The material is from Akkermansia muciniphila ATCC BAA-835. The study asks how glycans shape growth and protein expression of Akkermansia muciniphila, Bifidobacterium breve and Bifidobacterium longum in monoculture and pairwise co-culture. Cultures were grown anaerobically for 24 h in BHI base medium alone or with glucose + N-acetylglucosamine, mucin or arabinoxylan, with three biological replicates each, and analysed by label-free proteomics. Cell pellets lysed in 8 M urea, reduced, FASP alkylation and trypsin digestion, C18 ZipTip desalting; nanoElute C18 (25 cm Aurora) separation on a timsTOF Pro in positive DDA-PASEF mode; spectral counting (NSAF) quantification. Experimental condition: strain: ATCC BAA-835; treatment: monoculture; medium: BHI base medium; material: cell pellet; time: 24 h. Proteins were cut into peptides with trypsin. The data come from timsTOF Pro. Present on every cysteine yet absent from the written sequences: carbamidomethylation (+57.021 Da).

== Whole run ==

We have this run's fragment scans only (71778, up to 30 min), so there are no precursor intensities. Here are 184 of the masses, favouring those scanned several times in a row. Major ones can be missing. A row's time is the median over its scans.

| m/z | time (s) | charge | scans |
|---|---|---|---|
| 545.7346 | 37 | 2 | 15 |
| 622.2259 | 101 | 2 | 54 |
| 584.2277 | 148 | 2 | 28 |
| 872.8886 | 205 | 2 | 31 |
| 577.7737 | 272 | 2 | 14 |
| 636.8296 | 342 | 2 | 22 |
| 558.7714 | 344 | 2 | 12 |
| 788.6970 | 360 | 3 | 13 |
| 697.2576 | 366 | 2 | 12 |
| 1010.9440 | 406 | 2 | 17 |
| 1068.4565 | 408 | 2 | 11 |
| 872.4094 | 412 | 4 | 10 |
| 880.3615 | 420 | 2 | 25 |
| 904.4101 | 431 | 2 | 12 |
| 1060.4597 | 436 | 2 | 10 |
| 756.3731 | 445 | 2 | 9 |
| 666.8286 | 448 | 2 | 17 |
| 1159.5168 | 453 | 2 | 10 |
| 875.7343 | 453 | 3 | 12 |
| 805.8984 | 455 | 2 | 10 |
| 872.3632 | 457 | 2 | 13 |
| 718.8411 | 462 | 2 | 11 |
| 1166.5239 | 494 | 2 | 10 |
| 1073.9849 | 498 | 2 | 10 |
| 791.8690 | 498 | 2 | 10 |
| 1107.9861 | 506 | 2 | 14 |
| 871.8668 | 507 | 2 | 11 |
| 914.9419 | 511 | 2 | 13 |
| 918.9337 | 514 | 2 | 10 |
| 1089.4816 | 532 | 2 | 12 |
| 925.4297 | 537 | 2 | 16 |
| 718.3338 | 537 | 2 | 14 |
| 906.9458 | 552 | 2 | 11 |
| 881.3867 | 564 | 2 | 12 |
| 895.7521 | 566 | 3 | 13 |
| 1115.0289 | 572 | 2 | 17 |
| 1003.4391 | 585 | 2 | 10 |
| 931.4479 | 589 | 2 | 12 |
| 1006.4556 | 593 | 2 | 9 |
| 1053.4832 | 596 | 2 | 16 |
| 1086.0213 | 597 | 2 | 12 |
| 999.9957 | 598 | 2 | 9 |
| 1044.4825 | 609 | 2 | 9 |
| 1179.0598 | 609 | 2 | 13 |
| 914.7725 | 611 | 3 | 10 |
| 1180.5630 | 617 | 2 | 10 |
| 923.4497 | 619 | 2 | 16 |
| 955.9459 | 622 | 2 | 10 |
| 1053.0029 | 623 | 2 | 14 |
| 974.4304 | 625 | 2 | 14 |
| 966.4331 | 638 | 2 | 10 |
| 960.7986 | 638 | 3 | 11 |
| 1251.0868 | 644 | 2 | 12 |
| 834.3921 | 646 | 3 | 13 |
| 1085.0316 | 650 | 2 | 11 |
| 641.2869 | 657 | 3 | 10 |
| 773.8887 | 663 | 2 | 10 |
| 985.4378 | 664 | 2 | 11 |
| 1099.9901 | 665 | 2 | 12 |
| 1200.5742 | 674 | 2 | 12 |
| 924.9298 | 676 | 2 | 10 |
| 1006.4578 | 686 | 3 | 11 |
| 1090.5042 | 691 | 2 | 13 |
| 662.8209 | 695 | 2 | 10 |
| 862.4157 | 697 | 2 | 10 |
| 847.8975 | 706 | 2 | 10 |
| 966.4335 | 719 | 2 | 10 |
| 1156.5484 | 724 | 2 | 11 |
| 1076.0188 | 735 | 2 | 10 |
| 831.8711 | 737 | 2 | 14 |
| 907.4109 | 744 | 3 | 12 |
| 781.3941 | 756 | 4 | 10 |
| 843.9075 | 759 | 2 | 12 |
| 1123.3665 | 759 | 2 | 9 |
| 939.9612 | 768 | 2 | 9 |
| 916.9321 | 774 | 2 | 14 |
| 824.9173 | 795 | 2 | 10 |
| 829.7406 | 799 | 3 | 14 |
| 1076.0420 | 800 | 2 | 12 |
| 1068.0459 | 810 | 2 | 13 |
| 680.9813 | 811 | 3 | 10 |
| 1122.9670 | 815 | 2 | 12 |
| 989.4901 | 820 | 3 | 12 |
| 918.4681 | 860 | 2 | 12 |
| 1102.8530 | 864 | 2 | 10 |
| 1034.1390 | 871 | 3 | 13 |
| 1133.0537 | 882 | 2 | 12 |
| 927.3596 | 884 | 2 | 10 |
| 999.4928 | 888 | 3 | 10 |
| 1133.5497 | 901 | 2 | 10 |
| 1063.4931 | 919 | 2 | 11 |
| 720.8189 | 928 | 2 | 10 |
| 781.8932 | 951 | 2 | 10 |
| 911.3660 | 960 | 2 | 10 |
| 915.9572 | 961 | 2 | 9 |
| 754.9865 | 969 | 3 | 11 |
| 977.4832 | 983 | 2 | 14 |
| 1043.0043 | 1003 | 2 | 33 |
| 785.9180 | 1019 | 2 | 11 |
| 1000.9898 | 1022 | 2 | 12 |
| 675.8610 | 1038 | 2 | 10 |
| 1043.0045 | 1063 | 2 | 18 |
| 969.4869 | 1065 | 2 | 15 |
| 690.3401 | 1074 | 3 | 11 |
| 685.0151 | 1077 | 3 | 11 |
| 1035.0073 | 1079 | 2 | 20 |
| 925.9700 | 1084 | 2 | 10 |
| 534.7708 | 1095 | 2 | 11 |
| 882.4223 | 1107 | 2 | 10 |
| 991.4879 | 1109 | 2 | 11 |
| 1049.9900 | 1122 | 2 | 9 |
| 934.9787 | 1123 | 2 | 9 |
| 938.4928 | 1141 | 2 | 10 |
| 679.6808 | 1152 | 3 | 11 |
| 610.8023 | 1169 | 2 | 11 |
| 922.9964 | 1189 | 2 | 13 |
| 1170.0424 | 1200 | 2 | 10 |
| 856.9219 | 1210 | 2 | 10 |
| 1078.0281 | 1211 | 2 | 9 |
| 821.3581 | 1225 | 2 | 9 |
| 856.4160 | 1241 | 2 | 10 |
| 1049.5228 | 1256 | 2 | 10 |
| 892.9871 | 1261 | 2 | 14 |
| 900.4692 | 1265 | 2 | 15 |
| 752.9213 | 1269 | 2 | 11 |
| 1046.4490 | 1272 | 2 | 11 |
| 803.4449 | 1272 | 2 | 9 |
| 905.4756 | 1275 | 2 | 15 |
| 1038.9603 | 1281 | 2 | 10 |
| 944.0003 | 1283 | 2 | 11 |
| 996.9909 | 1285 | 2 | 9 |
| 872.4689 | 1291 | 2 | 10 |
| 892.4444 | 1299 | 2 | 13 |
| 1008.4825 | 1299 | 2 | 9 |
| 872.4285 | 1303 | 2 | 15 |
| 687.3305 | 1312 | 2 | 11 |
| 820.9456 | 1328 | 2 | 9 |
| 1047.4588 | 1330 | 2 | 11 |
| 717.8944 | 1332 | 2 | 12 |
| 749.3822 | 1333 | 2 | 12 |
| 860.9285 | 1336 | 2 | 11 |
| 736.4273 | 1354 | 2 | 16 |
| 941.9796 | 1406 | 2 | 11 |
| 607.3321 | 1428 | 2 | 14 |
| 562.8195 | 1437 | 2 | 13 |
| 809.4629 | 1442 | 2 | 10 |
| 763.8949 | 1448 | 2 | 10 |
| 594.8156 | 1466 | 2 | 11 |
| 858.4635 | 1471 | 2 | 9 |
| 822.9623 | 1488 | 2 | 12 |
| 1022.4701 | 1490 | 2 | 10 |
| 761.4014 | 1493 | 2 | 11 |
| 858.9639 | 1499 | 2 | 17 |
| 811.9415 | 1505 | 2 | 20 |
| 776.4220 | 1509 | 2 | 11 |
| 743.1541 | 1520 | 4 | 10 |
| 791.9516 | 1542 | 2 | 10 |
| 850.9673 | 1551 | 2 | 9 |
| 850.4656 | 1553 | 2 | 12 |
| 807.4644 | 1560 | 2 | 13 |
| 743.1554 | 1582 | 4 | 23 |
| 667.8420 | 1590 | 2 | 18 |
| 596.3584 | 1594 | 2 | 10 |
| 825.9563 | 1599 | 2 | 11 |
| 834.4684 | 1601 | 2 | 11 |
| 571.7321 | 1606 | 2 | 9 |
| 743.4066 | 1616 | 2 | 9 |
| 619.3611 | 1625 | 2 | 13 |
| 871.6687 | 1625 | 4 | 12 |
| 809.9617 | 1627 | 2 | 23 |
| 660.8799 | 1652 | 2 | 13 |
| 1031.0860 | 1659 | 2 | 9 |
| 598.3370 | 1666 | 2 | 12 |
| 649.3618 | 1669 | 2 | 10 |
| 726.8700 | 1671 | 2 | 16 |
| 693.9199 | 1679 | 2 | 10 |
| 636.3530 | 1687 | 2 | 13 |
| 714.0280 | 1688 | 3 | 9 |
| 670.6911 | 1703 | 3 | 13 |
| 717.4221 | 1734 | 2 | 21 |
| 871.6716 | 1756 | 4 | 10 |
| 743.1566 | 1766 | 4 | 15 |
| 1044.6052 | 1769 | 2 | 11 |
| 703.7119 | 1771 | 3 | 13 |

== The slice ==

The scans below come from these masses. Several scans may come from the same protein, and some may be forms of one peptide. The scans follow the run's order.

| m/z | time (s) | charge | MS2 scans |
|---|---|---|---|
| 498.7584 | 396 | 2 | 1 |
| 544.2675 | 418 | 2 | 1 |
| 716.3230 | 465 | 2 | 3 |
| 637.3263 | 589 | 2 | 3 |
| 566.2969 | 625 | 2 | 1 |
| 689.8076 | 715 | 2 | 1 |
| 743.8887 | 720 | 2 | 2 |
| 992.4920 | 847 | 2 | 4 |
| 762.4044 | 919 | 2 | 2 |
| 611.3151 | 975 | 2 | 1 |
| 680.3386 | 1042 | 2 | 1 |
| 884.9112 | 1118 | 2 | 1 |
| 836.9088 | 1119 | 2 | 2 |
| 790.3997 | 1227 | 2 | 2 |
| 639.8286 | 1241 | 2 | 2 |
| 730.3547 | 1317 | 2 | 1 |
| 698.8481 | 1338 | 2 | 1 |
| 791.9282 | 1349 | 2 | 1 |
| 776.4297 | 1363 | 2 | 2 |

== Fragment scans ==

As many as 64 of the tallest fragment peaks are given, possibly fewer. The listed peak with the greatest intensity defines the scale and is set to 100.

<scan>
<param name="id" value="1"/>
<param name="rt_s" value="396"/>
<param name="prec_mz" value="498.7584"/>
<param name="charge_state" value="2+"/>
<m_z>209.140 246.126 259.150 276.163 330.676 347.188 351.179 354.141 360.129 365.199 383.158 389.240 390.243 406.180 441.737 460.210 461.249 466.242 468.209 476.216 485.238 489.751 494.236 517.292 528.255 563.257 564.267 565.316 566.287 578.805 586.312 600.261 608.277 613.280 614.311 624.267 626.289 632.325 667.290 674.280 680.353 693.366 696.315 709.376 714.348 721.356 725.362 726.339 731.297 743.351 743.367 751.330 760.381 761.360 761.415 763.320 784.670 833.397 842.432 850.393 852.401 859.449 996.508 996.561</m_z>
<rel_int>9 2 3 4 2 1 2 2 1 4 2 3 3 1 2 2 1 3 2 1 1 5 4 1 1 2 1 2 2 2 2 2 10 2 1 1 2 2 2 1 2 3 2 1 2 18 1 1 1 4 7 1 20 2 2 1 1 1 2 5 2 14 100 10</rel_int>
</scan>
Sequences that fit:
* HVQENLEK | 0.99
Source protein: GntR domain protein (Amuc_1180, B2URC0)
Assigned peaks:
389.24: y3+
632.33: y5+
760.38: y6+
859.45: y7+
494.24: b4+
608.28: b5+
721.36: b6+
850.39: b7+
614.31: y5-H2O+
743.35: y6-NH3+
842.43: y7-NH3+
347.19: b3-H2O+
476.22: b4-H2O+
209.14: a2+
466.24: a4+
693.37: a6+
489.75: precursor-H2O++
996.51: precursor+
485.24: internal-QENL

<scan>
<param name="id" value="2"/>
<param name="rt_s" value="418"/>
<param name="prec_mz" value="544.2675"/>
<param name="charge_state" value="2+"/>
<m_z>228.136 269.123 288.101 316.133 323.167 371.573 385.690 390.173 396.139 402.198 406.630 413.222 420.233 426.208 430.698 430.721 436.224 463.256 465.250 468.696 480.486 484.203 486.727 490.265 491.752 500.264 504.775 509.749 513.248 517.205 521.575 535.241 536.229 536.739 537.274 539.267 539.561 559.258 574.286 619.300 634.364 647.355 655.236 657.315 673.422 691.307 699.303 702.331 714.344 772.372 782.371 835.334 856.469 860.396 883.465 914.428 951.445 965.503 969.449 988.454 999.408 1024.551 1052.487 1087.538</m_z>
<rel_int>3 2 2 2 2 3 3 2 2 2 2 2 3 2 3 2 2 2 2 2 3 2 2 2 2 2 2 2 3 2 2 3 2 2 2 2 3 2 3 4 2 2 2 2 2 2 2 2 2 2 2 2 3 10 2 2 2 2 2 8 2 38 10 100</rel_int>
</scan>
Sequences that fit:
* VQGTEHFNR | 0.90
Source protein: UvrABC system protein A (Amuc_1452, B2UL01)
Assigned peaks:
436.22: y3+
702.33: y5+
402.20: y6++
860.40: y7+
430.70: y7++
988.45: y8+
228.14: b2+

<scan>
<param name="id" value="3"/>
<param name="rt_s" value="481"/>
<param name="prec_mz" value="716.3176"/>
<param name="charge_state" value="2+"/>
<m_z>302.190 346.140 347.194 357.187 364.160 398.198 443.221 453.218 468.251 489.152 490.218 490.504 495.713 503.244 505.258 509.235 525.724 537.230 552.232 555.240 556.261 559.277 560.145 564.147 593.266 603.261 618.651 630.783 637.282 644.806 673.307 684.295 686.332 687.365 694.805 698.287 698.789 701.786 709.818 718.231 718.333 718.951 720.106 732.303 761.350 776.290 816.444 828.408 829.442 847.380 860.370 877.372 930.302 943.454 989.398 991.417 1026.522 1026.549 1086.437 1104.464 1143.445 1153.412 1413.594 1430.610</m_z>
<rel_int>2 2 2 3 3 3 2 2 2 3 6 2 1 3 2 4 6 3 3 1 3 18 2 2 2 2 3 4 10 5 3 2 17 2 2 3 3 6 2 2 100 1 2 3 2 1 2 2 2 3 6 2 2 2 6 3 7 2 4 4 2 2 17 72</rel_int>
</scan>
Sequences that fit:
* GTGLNEQENGPCR | 0.90
Source protein: UvrABC system protein A (Amuc_1452, B2UL01)
Assigned peaks:
603.26: y5+
732.30: y6+
860.37: y7+
989.40: y8+
552.23: y9++
637.28: y11++
443.22: b5+
1086.44: y9-NH3+
555.24: b6-NH3+

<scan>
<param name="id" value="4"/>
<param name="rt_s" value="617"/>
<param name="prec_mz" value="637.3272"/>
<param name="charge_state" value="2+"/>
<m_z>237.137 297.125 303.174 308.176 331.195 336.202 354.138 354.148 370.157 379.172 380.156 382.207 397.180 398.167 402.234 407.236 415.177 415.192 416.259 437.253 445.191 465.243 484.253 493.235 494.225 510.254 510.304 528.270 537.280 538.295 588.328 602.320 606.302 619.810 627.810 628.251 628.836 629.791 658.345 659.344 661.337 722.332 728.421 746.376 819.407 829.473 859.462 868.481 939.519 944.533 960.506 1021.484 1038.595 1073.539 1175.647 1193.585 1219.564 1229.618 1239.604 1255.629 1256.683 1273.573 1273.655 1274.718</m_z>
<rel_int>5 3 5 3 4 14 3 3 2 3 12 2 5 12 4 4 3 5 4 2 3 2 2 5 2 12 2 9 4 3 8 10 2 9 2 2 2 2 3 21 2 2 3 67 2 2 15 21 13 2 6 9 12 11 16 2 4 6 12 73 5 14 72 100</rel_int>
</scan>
Sequences that fit:
* QANTLSGGELQR | 0.99
Source protein: UvrABC system protein A (Amuc_1452, B2UL01)
Assigned peaks:
303.17: y2+
416.26: y3+
602.32: y5+
659.34: y6+
746.38: y7+
859.46: y8+
960.51: y9+
415.19: b4+
528.27: b5+
397.18: b4-H2O+
398.17: b4-NH3+
Another precursor seems to contribute: VHVAPLQQAPSK, charge 2, m/z 637.86; its peaks: y3+ 331.20, b3+ 336.20, y4+ 402.23, b4+ 407.24, y6+ 658.35, y8+ 868.48, y9+ 939.52, b9+ 944.53, y10+ 1038.60, y11+ 1175.65

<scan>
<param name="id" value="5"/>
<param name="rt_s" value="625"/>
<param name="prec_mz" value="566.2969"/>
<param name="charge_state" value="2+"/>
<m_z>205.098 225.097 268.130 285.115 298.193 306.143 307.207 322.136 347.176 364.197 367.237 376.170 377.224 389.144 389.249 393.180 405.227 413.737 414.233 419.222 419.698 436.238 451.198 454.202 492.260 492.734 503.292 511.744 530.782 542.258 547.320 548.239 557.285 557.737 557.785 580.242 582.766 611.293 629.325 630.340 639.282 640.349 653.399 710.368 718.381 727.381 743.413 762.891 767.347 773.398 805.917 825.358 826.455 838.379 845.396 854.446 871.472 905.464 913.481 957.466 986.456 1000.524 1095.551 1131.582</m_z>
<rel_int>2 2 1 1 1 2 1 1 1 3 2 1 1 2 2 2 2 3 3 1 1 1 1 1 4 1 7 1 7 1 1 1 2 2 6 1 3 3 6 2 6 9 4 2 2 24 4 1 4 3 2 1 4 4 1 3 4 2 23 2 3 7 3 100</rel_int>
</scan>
Sequences that fit:
* AFSVSHNTIR | 0.99
Source protein: GntR domain protein (Amuc_1180, B2URC0)
Assigned peaks:
389.25: y3+
503.29: y4+
640.35: y5+
727.38: y6+
364.20: y6++
826.46: y7+
913.48: y8+
530.78: y9++
306.14: b3+
957.47: b9+
611.29: b6-H2O+
557.29: precursor-H2O++
557.79: precursor-NH3++
1131.58: precursor+

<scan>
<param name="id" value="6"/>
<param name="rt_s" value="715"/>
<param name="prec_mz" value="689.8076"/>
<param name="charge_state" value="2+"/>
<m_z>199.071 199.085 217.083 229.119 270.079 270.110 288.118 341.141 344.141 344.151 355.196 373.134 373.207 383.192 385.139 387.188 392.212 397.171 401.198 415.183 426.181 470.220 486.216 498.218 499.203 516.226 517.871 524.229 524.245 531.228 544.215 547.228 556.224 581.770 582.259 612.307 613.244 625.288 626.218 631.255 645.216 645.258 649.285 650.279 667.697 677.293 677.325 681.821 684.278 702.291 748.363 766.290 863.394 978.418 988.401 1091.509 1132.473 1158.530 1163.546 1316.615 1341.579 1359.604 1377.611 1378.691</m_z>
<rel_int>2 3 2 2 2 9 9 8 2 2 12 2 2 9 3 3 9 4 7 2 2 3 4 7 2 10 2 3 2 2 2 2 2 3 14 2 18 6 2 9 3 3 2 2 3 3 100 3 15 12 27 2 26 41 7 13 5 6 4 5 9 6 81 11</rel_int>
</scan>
Sequences that fit:
* ESALDDAPGMSASK | 0.99
Source protein: Excinuclease ABC C subunit domain protein (Amuc_1237, B2URH7)
Assigned peaks:
392.21: y4+
677.33: y7+
748.36: y8+
863.39: y9+
978.42: y10+
1091.51: y11+
581.77: y12++
625.29: y13++
217.08: b2+
288.12: b3+
401.20: b4+
516.23: b5+
631.26: b6+
702.29: b7+
199.07: b2-H2O+
270.11: b3-H2O+
383.19: b4-H2O+
498.22: b5-H2O+
613.24: b6-H2O+
684.28: b7-H2O+
373.21: a4+
229.12: internal-LD
344.14: internal-LDD
387.19: internal-SALD
415.18: internal-ALDD

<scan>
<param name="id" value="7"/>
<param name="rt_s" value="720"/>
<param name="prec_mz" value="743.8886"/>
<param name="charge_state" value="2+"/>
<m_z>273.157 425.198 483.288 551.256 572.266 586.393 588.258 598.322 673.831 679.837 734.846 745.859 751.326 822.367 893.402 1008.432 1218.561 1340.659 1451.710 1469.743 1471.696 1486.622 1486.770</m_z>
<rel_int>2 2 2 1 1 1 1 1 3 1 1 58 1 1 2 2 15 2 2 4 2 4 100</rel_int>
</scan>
Sequences that fit:
* KQEADEAENIIVK | 0.90
Source protein: GntR domain protein (Amuc_1180, B2URC0)
Assigned peaks:
586.39: y5+
679.84: y12++
572.27: b5+
1340.66: b12+
1486.77: precursor+

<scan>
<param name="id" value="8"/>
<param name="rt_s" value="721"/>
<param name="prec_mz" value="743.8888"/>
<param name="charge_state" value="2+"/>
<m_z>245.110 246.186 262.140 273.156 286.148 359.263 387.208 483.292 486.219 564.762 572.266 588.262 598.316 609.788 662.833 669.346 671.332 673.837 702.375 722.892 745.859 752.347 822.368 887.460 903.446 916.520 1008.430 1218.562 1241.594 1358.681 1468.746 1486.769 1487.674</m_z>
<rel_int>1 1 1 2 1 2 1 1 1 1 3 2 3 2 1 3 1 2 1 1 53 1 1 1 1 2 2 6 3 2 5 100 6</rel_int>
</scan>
Sequences that fit:
* KQEADEAENIIVK | 0.90
Source protein: GntR domain protein (Amuc_1180, B2URC0)
Assigned peaks:
246.19: y2+
359.26: y3+
1358.68: y12+
572.27: b5+
564.76: b10++
1241.59: b11+
671.33: y12-NH3++
1486.77: precursor+

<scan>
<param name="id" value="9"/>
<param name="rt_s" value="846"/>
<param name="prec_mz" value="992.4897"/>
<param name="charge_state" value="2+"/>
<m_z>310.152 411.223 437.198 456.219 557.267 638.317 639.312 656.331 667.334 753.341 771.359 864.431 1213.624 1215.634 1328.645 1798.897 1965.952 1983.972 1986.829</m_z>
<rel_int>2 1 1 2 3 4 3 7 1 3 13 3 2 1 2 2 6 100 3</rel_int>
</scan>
Sequences that fit: unidentified

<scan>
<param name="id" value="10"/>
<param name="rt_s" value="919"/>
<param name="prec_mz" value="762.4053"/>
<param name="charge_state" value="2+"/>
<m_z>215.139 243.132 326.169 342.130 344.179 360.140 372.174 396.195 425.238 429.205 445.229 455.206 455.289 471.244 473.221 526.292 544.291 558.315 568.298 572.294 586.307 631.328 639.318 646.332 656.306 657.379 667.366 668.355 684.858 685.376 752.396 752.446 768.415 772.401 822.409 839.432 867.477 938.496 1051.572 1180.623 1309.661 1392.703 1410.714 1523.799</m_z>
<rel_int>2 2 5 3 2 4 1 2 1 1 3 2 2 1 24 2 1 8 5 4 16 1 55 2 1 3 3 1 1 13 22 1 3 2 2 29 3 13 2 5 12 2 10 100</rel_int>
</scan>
Sequences that fit:
* ITEELVSLPEHTR | 0.99
Source protein: UvrABC system protein A (Amuc_1452, B2UL01)
Assigned peaks:
639.32: y5+
752.40: y6+
839.43: y7+
938.50: y8+
1051.57: y9+
526.29: y9++
1180.62: y10+
1309.66: y11+
1410.71: y12+
215.14: b2+
344.18: b3+
473.22: b4+
586.31: b5+
685.38: b6+
772.40: b7+
396.20: y3-NH3+
822.41: y7-NH3+
646.33: y11-H2O++
1392.70: y12-H2O+
326.17: b3-H2O+
455.21: b4-H2O+
568.30: b5-H2O+
667.37: b6-H2O+
867.48: b8-H2O+
445.23: a4+
657.38: a6+
1523.80: precursor+
243.13: internal-EL
342.13: internal-TEE-H2O
360.14: internal-TEE
372.17: internal-EEL
471.24: internal-EELV

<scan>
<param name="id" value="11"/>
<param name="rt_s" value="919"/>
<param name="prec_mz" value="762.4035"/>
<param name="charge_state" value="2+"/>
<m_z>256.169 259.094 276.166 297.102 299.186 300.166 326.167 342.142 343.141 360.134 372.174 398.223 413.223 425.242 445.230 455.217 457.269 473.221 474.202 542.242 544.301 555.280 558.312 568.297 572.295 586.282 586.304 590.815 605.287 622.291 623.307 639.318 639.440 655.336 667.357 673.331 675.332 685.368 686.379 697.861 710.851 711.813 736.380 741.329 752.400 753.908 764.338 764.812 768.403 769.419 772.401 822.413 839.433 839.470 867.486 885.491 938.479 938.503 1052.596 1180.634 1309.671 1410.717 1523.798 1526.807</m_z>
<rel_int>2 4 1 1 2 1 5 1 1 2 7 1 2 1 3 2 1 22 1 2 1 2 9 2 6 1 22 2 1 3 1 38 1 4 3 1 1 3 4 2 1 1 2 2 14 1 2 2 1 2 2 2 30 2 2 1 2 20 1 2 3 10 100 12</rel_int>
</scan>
Same precursor as scan 10 and at about the same time. Shared peaks include that scan's b7+, y5+, y6+, y7+, y8+, y10+, y11+ and y12+.
Sequences that fit:
* ITEELVSLPEHTR | 0.99
Source protein: UvrABC system protein A (Amuc_1452, B2UL01)
Assigned peaks:
276.17: y2+
413.22: y3+
639.32: y5+
752.40: y6+
839.43: y7+
938.50: y8+
1180.63: y10+
590.82: y10++
1309.67: y11+
655.34: y11++
1410.72: y12+
473.22: b4+
586.30: b5+
685.37: b6+
772.40: b7+
885.49: b8+
622.29: y5-NH3+
822.41: y7-NH3+
326.17: b3-H2O+
455.22: b4-H2O+
568.30: b5-H2O+
667.36: b6-H2O+
867.49: b8-H2O+
445.23: a4+
558.31: a5+
1523.80: precursor+
259.09: internal-EE
372.17: internal-EEL

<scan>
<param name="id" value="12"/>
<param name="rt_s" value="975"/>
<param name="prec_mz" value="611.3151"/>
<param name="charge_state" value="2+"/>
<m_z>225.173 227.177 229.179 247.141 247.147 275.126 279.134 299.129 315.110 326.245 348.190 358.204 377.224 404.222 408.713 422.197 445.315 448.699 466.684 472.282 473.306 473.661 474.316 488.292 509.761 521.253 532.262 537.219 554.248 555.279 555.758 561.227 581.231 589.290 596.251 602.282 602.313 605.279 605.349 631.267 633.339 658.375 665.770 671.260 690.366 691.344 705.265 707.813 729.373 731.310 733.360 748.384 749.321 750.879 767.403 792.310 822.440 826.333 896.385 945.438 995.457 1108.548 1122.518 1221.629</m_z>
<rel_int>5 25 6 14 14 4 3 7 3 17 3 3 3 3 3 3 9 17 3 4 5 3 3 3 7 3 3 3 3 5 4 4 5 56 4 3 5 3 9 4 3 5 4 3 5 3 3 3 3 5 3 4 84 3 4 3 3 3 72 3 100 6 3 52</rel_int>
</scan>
Sequences that fit:
* LIVFCGPSGSGK | 0.99
Source protein: UvrABC system protein A (Amuc_1452, B2UL01)
Assigned peaks:
348.19: y4+
532.26: y6+
589.29: y7+
749.32: y8+
896.39: y9+
448.70: y9++
995.46: y10+
1108.55: y11+
227.18: b2+
326.25: b3+
473.31: b4+
633.34: b5+
690.37: b6+
731.31: y8-H2O+
445.32: a4+
605.35: a5+
602.31: precursor-H2O++
1221.63: precursor+
247.14: internal-VF
315.11: internal-CGP

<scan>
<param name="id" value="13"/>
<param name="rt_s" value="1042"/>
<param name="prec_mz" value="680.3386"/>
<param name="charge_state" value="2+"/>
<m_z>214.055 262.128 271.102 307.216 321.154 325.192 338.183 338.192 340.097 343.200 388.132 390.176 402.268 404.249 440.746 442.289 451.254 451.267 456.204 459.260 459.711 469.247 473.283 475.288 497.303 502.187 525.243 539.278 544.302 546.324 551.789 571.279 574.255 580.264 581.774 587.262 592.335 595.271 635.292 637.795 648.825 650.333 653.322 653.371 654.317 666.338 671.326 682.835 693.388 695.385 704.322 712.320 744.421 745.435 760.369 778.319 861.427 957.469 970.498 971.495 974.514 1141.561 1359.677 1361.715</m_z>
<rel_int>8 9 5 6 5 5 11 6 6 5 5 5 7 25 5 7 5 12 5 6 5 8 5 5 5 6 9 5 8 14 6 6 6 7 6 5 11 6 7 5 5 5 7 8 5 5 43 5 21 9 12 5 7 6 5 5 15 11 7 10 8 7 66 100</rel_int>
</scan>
Sequences that fit:
* FANGYNELLYR | 0.99
Source protein: Excinuclease ABC C subunit domain protein (Amuc_1237, B2URH7)
Assigned peaks:
338.18: y2+
451.27: y3+
693.39: y5+
970.50: y7+
1141.56: y9+
571.28: y9++
390.18: b4+
321.15: y2-NH3+
338.19: y5-H2O++
778.32: b7-H2O+
671.33: precursor-H2O++

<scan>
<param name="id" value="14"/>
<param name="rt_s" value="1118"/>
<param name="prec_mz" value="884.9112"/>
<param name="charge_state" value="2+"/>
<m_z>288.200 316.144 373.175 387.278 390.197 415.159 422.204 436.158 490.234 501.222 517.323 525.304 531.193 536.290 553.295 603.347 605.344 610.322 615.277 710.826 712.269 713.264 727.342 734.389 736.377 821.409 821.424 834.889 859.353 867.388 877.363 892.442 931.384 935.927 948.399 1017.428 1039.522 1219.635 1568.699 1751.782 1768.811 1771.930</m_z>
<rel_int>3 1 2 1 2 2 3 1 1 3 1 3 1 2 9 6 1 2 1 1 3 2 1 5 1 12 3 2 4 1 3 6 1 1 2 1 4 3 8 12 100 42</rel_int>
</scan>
Sequences that fit:
* TVDGQNDFASMSEVIR | 0.99
Source protein: Excinuclease ABC C subunit domain protein (Amuc_1237, B2URH7)
Assigned peaks:
288.20: y2+
387.28: y3+
603.35: y5+
734.39: y6+
821.42: y7+
892.44: y8+
1039.52: y9+
727.34: y13++
1568.70: y14+
316.14: b3+
373.18: b4+
501.22: b5+
615.28: b6+
877.36: b8+
948.40: b9+
713.26: b7-NH3+
859.35: b8-H2O+
931.38: b9-NH3+
1017.43: b10-H2O+
1768.81: precursor+
415.16: internal-DGQN

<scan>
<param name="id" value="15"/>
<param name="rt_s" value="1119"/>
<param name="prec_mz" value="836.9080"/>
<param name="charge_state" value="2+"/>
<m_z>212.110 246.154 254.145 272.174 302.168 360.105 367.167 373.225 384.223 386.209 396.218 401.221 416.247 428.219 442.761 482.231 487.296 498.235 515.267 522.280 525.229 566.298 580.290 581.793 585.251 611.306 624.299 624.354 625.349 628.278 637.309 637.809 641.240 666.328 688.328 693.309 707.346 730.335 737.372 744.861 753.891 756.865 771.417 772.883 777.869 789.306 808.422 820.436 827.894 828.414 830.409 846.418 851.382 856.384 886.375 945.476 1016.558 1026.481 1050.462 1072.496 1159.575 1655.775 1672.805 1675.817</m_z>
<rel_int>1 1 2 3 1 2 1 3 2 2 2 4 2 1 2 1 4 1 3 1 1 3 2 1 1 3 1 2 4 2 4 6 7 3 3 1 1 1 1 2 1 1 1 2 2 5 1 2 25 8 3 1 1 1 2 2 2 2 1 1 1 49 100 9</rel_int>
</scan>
Sequences that fit:
* QGIEDDMLFHAAVAR | 0.99
Source protein: GntR domain protein (Amuc_1180, B2URC0)
Assigned peaks:
246.15: y2+
487.30: y5+
624.35: y6+
771.42: y7+
442.76: y8++
772.88: y14++
428.22: b4+
789.31: b7+
525.23: b5-H2O+
641.24: b6-NH3+
585.25: b10-NH3++
827.89: precursor-H2O++
1672.81: precursor+

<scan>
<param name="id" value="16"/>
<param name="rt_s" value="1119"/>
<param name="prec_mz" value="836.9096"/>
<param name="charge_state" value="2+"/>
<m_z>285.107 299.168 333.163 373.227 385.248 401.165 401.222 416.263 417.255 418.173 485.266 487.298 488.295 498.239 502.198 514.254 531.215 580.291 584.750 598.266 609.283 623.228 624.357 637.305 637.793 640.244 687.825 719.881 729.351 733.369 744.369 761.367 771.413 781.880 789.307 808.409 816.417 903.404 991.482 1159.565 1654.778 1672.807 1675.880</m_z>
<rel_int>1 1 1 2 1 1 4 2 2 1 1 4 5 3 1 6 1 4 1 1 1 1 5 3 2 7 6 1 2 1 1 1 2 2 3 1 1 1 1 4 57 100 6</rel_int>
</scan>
The same precursor as scan 15 and at about the same time. Recurring here: scan 15's b7+, y5+ and y6+.
Sequences that fit:
* QGIEDDMLFHAAVAR | 0.90
Source protein: GntR domain protein (Amuc_1180, B2URC0)
Assigned peaks:
416.26: y4+
487.30: y5+
624.36: y6+
687.83: y12++
744.37: y13++
299.17: b3+
789.31: b7+
584.75: b10-H2O++
1672.81: precursor+

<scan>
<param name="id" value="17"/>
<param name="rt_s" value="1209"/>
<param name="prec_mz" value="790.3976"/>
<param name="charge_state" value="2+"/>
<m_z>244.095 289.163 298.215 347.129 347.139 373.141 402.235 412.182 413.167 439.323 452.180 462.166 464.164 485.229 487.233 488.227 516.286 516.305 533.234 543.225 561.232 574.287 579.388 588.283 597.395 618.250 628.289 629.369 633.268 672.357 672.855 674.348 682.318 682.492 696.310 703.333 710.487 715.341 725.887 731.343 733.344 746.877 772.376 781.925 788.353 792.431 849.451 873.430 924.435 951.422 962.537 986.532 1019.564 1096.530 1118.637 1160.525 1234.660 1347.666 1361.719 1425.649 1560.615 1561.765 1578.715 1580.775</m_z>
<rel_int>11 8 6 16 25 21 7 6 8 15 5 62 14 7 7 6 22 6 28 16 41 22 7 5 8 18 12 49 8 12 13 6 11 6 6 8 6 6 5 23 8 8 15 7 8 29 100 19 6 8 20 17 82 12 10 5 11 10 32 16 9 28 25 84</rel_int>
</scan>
Sequences that fit:
* SMQDVGLGYLNLNR | 0.99
Source protein: UvrABC system protein A (Amuc_1452, B2UL01)
Assigned peaks:
289.16: y2+
516.29: y4+
629.37: y5+
792.43: y6+
849.45: y7+
962.54: y8+
1019.56: y9+
1118.64: y10+
1361.72: y12+
746.88: y13++
347.14: b3+
462.17: b4+
561.23: b5+
618.25: b6+
731.34: b7+
788.35: b8+
951.42: b9+
672.36: y12-H2O++
672.86: y12-NH3++
543.23: b5-H2O+
1160.53: b11-H2O+
533.23: a5+

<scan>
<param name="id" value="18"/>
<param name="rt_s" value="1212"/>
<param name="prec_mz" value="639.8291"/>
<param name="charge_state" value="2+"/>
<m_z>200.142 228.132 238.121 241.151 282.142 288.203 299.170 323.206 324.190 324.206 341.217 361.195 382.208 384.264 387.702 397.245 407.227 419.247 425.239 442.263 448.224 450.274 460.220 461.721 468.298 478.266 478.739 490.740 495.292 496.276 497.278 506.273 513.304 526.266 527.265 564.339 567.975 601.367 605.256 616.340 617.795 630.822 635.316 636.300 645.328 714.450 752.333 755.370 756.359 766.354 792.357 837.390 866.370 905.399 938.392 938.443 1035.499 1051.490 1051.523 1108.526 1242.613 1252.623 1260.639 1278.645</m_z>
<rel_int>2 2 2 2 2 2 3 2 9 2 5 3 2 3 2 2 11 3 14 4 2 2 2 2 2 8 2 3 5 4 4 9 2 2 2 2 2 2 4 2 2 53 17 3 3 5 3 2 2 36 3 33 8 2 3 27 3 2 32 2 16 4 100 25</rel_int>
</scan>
Sequences that fit:
* QVLTAMESMIR | 0.99
Source protein: GntR domain protein (Amuc_1180, B2URC0)
Assigned peaks:
288.20: y2+
419.25: y3+
506.27: y4+
635.32: y5+
766.35: y6+
837.39: y7+
938.44: y8+
1051.52: y9+
526.27: y9++
228.13: b2+
341.22: b3+
442.26: b4+
513.30: b5+
323.21: b3-H2O+
324.19: b3-NH3+
425.24: b4-NH3+
495.29: b5-H2O+
496.28: b5-NH3+
755.37: b7-H2O+
756.36: b7-NH3+
200.14: a2+
630.82: precursor-H2O++
1278.65: precursor+

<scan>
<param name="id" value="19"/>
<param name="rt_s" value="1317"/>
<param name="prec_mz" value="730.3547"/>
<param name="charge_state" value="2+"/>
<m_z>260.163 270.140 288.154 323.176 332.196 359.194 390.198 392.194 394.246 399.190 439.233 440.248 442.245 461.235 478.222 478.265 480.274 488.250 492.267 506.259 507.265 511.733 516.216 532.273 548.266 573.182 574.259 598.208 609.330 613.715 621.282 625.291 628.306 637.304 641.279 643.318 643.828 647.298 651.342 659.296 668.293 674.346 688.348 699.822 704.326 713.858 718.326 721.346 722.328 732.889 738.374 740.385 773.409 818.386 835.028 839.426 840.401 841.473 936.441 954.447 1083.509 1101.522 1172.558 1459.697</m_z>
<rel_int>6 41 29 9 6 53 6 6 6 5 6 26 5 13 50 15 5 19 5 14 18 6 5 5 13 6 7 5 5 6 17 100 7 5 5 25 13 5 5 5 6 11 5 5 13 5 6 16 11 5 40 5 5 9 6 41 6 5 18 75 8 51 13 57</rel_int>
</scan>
Sequences that fit:
* SSLAFDTLFSESR | 0.99
Source protein: UvrABC system protein A (Amuc_1452, B2UL01)
Assigned peaks:
478.22: y4+
625.29: y5+
738.37: y6+
839.43: y7+
954.45: y8+
1101.52: y9+
1172.56: y10+
643.32: y11++
288.15: b3+
359.19: b4+
506.26: b5+
621.28: b6+
722.33: b7+
936.44: y8-H2O+
1083.51: y9-H2O+
270.14: b3-H2O+
488.25: b5-H2O+
704.33: b7-H2O+
260.16: a3+
478.27: a5+
721.35: precursor-H2O++
1459.70: precursor+
332.20: internal-LAF

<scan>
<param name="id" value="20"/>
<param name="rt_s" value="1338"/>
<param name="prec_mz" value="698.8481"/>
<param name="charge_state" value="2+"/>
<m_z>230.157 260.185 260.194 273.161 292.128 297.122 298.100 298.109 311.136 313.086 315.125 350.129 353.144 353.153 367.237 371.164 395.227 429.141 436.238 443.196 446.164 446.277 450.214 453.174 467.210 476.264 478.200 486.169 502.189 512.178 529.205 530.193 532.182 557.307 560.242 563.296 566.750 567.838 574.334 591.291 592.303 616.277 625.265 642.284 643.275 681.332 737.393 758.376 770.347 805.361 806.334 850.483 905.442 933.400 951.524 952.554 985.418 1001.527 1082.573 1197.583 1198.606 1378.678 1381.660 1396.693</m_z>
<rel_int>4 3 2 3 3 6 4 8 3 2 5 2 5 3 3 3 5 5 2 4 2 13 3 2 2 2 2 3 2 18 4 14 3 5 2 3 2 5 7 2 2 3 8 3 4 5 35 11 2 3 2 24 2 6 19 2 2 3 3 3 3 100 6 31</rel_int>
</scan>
Sequences that fit:
* QADMTLYQWLK | 0.99
Source protein: Excinuclease ABC C subunit domain protein (Amuc_1237, B2URH7)
Assigned peaks:
260.19: y2+
446.28: y3+
574.33: y4+
737.39: y5+
850.48: y6+
951.52: y7+
476.26: y7++
1082.57: y8+
1197.58: y9+
315.13: b3+
446.16: b4+
557.31: y4-NH3+
297.12: b3-H2O+
298.10: b3-NH3+
429.14: b4-NH3+
529.21: b5-H2O+
530.19: b5-NH3+
642.28: b6-H2O+
643.28: b6-NH3+
805.36: b7-H2O+
806.33: b7-NH3+
933.40: b8-H2O+
591.29: internal-LYQW

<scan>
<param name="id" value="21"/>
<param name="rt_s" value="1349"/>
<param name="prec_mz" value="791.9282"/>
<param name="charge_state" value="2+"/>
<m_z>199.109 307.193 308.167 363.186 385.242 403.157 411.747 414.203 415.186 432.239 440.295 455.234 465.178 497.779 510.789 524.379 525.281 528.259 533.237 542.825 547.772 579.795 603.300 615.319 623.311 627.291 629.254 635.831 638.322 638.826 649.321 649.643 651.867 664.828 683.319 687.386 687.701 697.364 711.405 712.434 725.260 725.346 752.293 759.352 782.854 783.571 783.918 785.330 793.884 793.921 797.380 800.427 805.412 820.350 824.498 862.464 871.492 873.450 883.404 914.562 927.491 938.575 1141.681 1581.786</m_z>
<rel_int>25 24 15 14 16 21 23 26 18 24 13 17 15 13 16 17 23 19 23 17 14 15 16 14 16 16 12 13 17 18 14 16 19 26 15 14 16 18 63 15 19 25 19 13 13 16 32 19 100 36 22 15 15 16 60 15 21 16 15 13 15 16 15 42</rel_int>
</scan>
Sequences that fit:
* NPETGFLLPQLTPR | 0.45
Source protein: UvrABC system protein A (Amuc_1452, B2UL01), if the peptide is right
Assigned peaks:
711.41: y6+
824.50: y7+
542.83: y9++
1141.68: y10+
629.25: b6-NH3+

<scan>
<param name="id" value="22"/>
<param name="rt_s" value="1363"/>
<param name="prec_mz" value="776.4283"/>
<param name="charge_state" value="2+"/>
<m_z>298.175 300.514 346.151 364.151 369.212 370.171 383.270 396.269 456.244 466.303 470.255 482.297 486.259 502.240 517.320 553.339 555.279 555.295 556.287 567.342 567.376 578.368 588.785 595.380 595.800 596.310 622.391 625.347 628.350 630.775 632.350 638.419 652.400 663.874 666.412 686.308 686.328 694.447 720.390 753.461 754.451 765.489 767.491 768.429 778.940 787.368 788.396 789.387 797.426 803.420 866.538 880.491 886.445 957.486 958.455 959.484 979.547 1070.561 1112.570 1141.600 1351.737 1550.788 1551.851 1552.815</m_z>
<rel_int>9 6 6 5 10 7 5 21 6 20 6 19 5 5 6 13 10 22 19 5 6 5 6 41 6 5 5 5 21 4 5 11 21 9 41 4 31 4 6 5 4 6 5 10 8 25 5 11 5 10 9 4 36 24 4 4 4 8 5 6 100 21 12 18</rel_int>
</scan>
Sequences that fit:
* LSPLALAVTMPAPDR | 0.99
Source protein: UvrABC system protein A (Amuc_1452, B2UL01)
Assigned peaks:
555.30: y5+
686.33: y6+
787.37: y7+
886.45: y8+
957.49: y9+
1070.56: y10+
1141.60: y11+
1351.74: y13+
298.18: b3+
482.30: b5+
595.38: b6+
666.41: b7+
765.49: b8+
866.54: b9+
370.17: y3-NH3+
979.55: b10-H2O+
638.42: a7+
1551.85: precursor+
369.21: internal-SPLA
466.30: internal-PLALA

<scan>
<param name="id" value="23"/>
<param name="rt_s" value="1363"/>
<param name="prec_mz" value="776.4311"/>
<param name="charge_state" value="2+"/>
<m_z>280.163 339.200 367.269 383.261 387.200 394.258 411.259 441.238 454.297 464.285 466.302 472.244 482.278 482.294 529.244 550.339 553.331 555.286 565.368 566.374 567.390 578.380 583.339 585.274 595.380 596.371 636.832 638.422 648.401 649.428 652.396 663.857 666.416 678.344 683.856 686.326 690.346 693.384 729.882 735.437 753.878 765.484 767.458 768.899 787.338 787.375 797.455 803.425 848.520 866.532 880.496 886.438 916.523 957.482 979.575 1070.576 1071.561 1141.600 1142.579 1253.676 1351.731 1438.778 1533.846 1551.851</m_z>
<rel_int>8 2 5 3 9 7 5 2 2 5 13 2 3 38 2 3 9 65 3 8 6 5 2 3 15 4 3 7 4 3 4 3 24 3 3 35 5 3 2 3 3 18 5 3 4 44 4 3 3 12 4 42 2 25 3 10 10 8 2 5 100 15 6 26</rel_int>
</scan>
The same precursor as scan 22 and at about the same time. Shared peaks include that scan's b9+, y5+, y6+, y7+, y8+, y9+, y11+ and y13+.
Sequences that fit:
* LSPLALAVTMPAPDR | 0.99
Source protein: UvrABC system protein A (Amuc_1452, B2UL01)
Assigned peaks:
387.20: y3+
555.29: y5+
686.33: y6+
787.38: y7+
886.44: y8+
957.48: y9+
1141.60: y11+
1351.73: y13+
1438.78: y14+
411.26: b4+
482.29: b5+
595.38: b6+
666.42: b7+
765.48: b8+
866.53: b9+
280.16: b3-H2O+
464.29: b5-H2O+
648.40: b7-H2O+
848.52: b9-H2O+
383.26: a4+
638.42: a7+
1551.85: precursor+
466.30: internal-PLALA
565.37: internal-PLALAV

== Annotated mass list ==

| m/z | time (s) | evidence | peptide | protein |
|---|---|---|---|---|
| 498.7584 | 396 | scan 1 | HVQENLEK | GntR domain protein (B2URC0) |
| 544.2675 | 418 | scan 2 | VQGTEHFNR | UvrABC system protein A (B2UL01) |
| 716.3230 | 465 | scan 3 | GTGLNEQENGPCR | UvrABC system protein A (B2UL01) |
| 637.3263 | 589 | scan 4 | QANTLSGGELQR | UvrABC system protein A (B2UL01) |
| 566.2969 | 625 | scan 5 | AFSVSHNTIR | GntR domain protein (B2URC0) |
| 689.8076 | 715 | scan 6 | ESALDDAPGMSASK | Excinuclease ABC C subunit domain protein (B2URH7) |
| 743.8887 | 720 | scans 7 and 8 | KQEADEAENIIVK | GntR domain protein (B2URC0) |
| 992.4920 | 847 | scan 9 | not assigned | - |
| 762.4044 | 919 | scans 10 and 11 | ITEELVSLPEHTR | UvrABC system protein A (B2UL01) |
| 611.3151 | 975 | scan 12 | LIVFCGPSGSGK | UvrABC system protein A (B2UL01) |
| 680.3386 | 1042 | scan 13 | FANGYNELLYR | Excinuclease ABC C subunit domain protein (B2URH7) |
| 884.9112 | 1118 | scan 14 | TVDGQNDFASMSEVIR | Excinuclease ABC C subunit domain protein (B2URH7) |
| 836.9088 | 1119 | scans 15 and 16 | QGIEDDMLFHAAVAR | GntR domain protein (B2URC0) |
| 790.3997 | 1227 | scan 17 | SMQDVGLGYLNLNR | UvrABC system protein A (B2UL01) |
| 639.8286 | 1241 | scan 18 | QVLTAMESMIR | GntR domain protein (B2URC0) |
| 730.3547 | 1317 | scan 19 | SSLAFDTLFSESR | UvrABC system protein A (B2UL01) |
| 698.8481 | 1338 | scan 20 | QADMTLYQWLK | Excinuclease ABC C subunit domain protein (B2URH7) |
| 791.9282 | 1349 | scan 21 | NPETGFLLPQLTPR (only a guess) | UvrABC system protein A (B2UL01), if the peptide is right |
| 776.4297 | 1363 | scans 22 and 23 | LSPLALAVTMPAPDR | UvrABC system protein A (B2UL01) |

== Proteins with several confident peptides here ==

- Scans 1, 5, 7, 8, 15, 16 and 18: 5 peptides of GntR domain protein (Amuc_1180, B2URC0). These scans cover residues 20-30, 49-58, 142-156, 173-180 and 204-216 of its 231 residues.
- Scans 2, 3, 4, 10, 11, 12, 17, 19, 22 and 23: 8 peptides of UvrABC system protein A (Amuc_1452, B2UL01). These scans cover residues 27-51, 136-148, 284-296, 303-317, 376-387, 563-571 and 699-712 of its 833 residues. Scan 21 may belong here too.
- Scans 6, 13, 14 and 20: 4 peptides of Excinuclease ABC C subunit domain protein (Amuc_1237, B2URH7). These scans cover residues 299-314, 331-341, 424-434 and 439-452 of its 498 residues.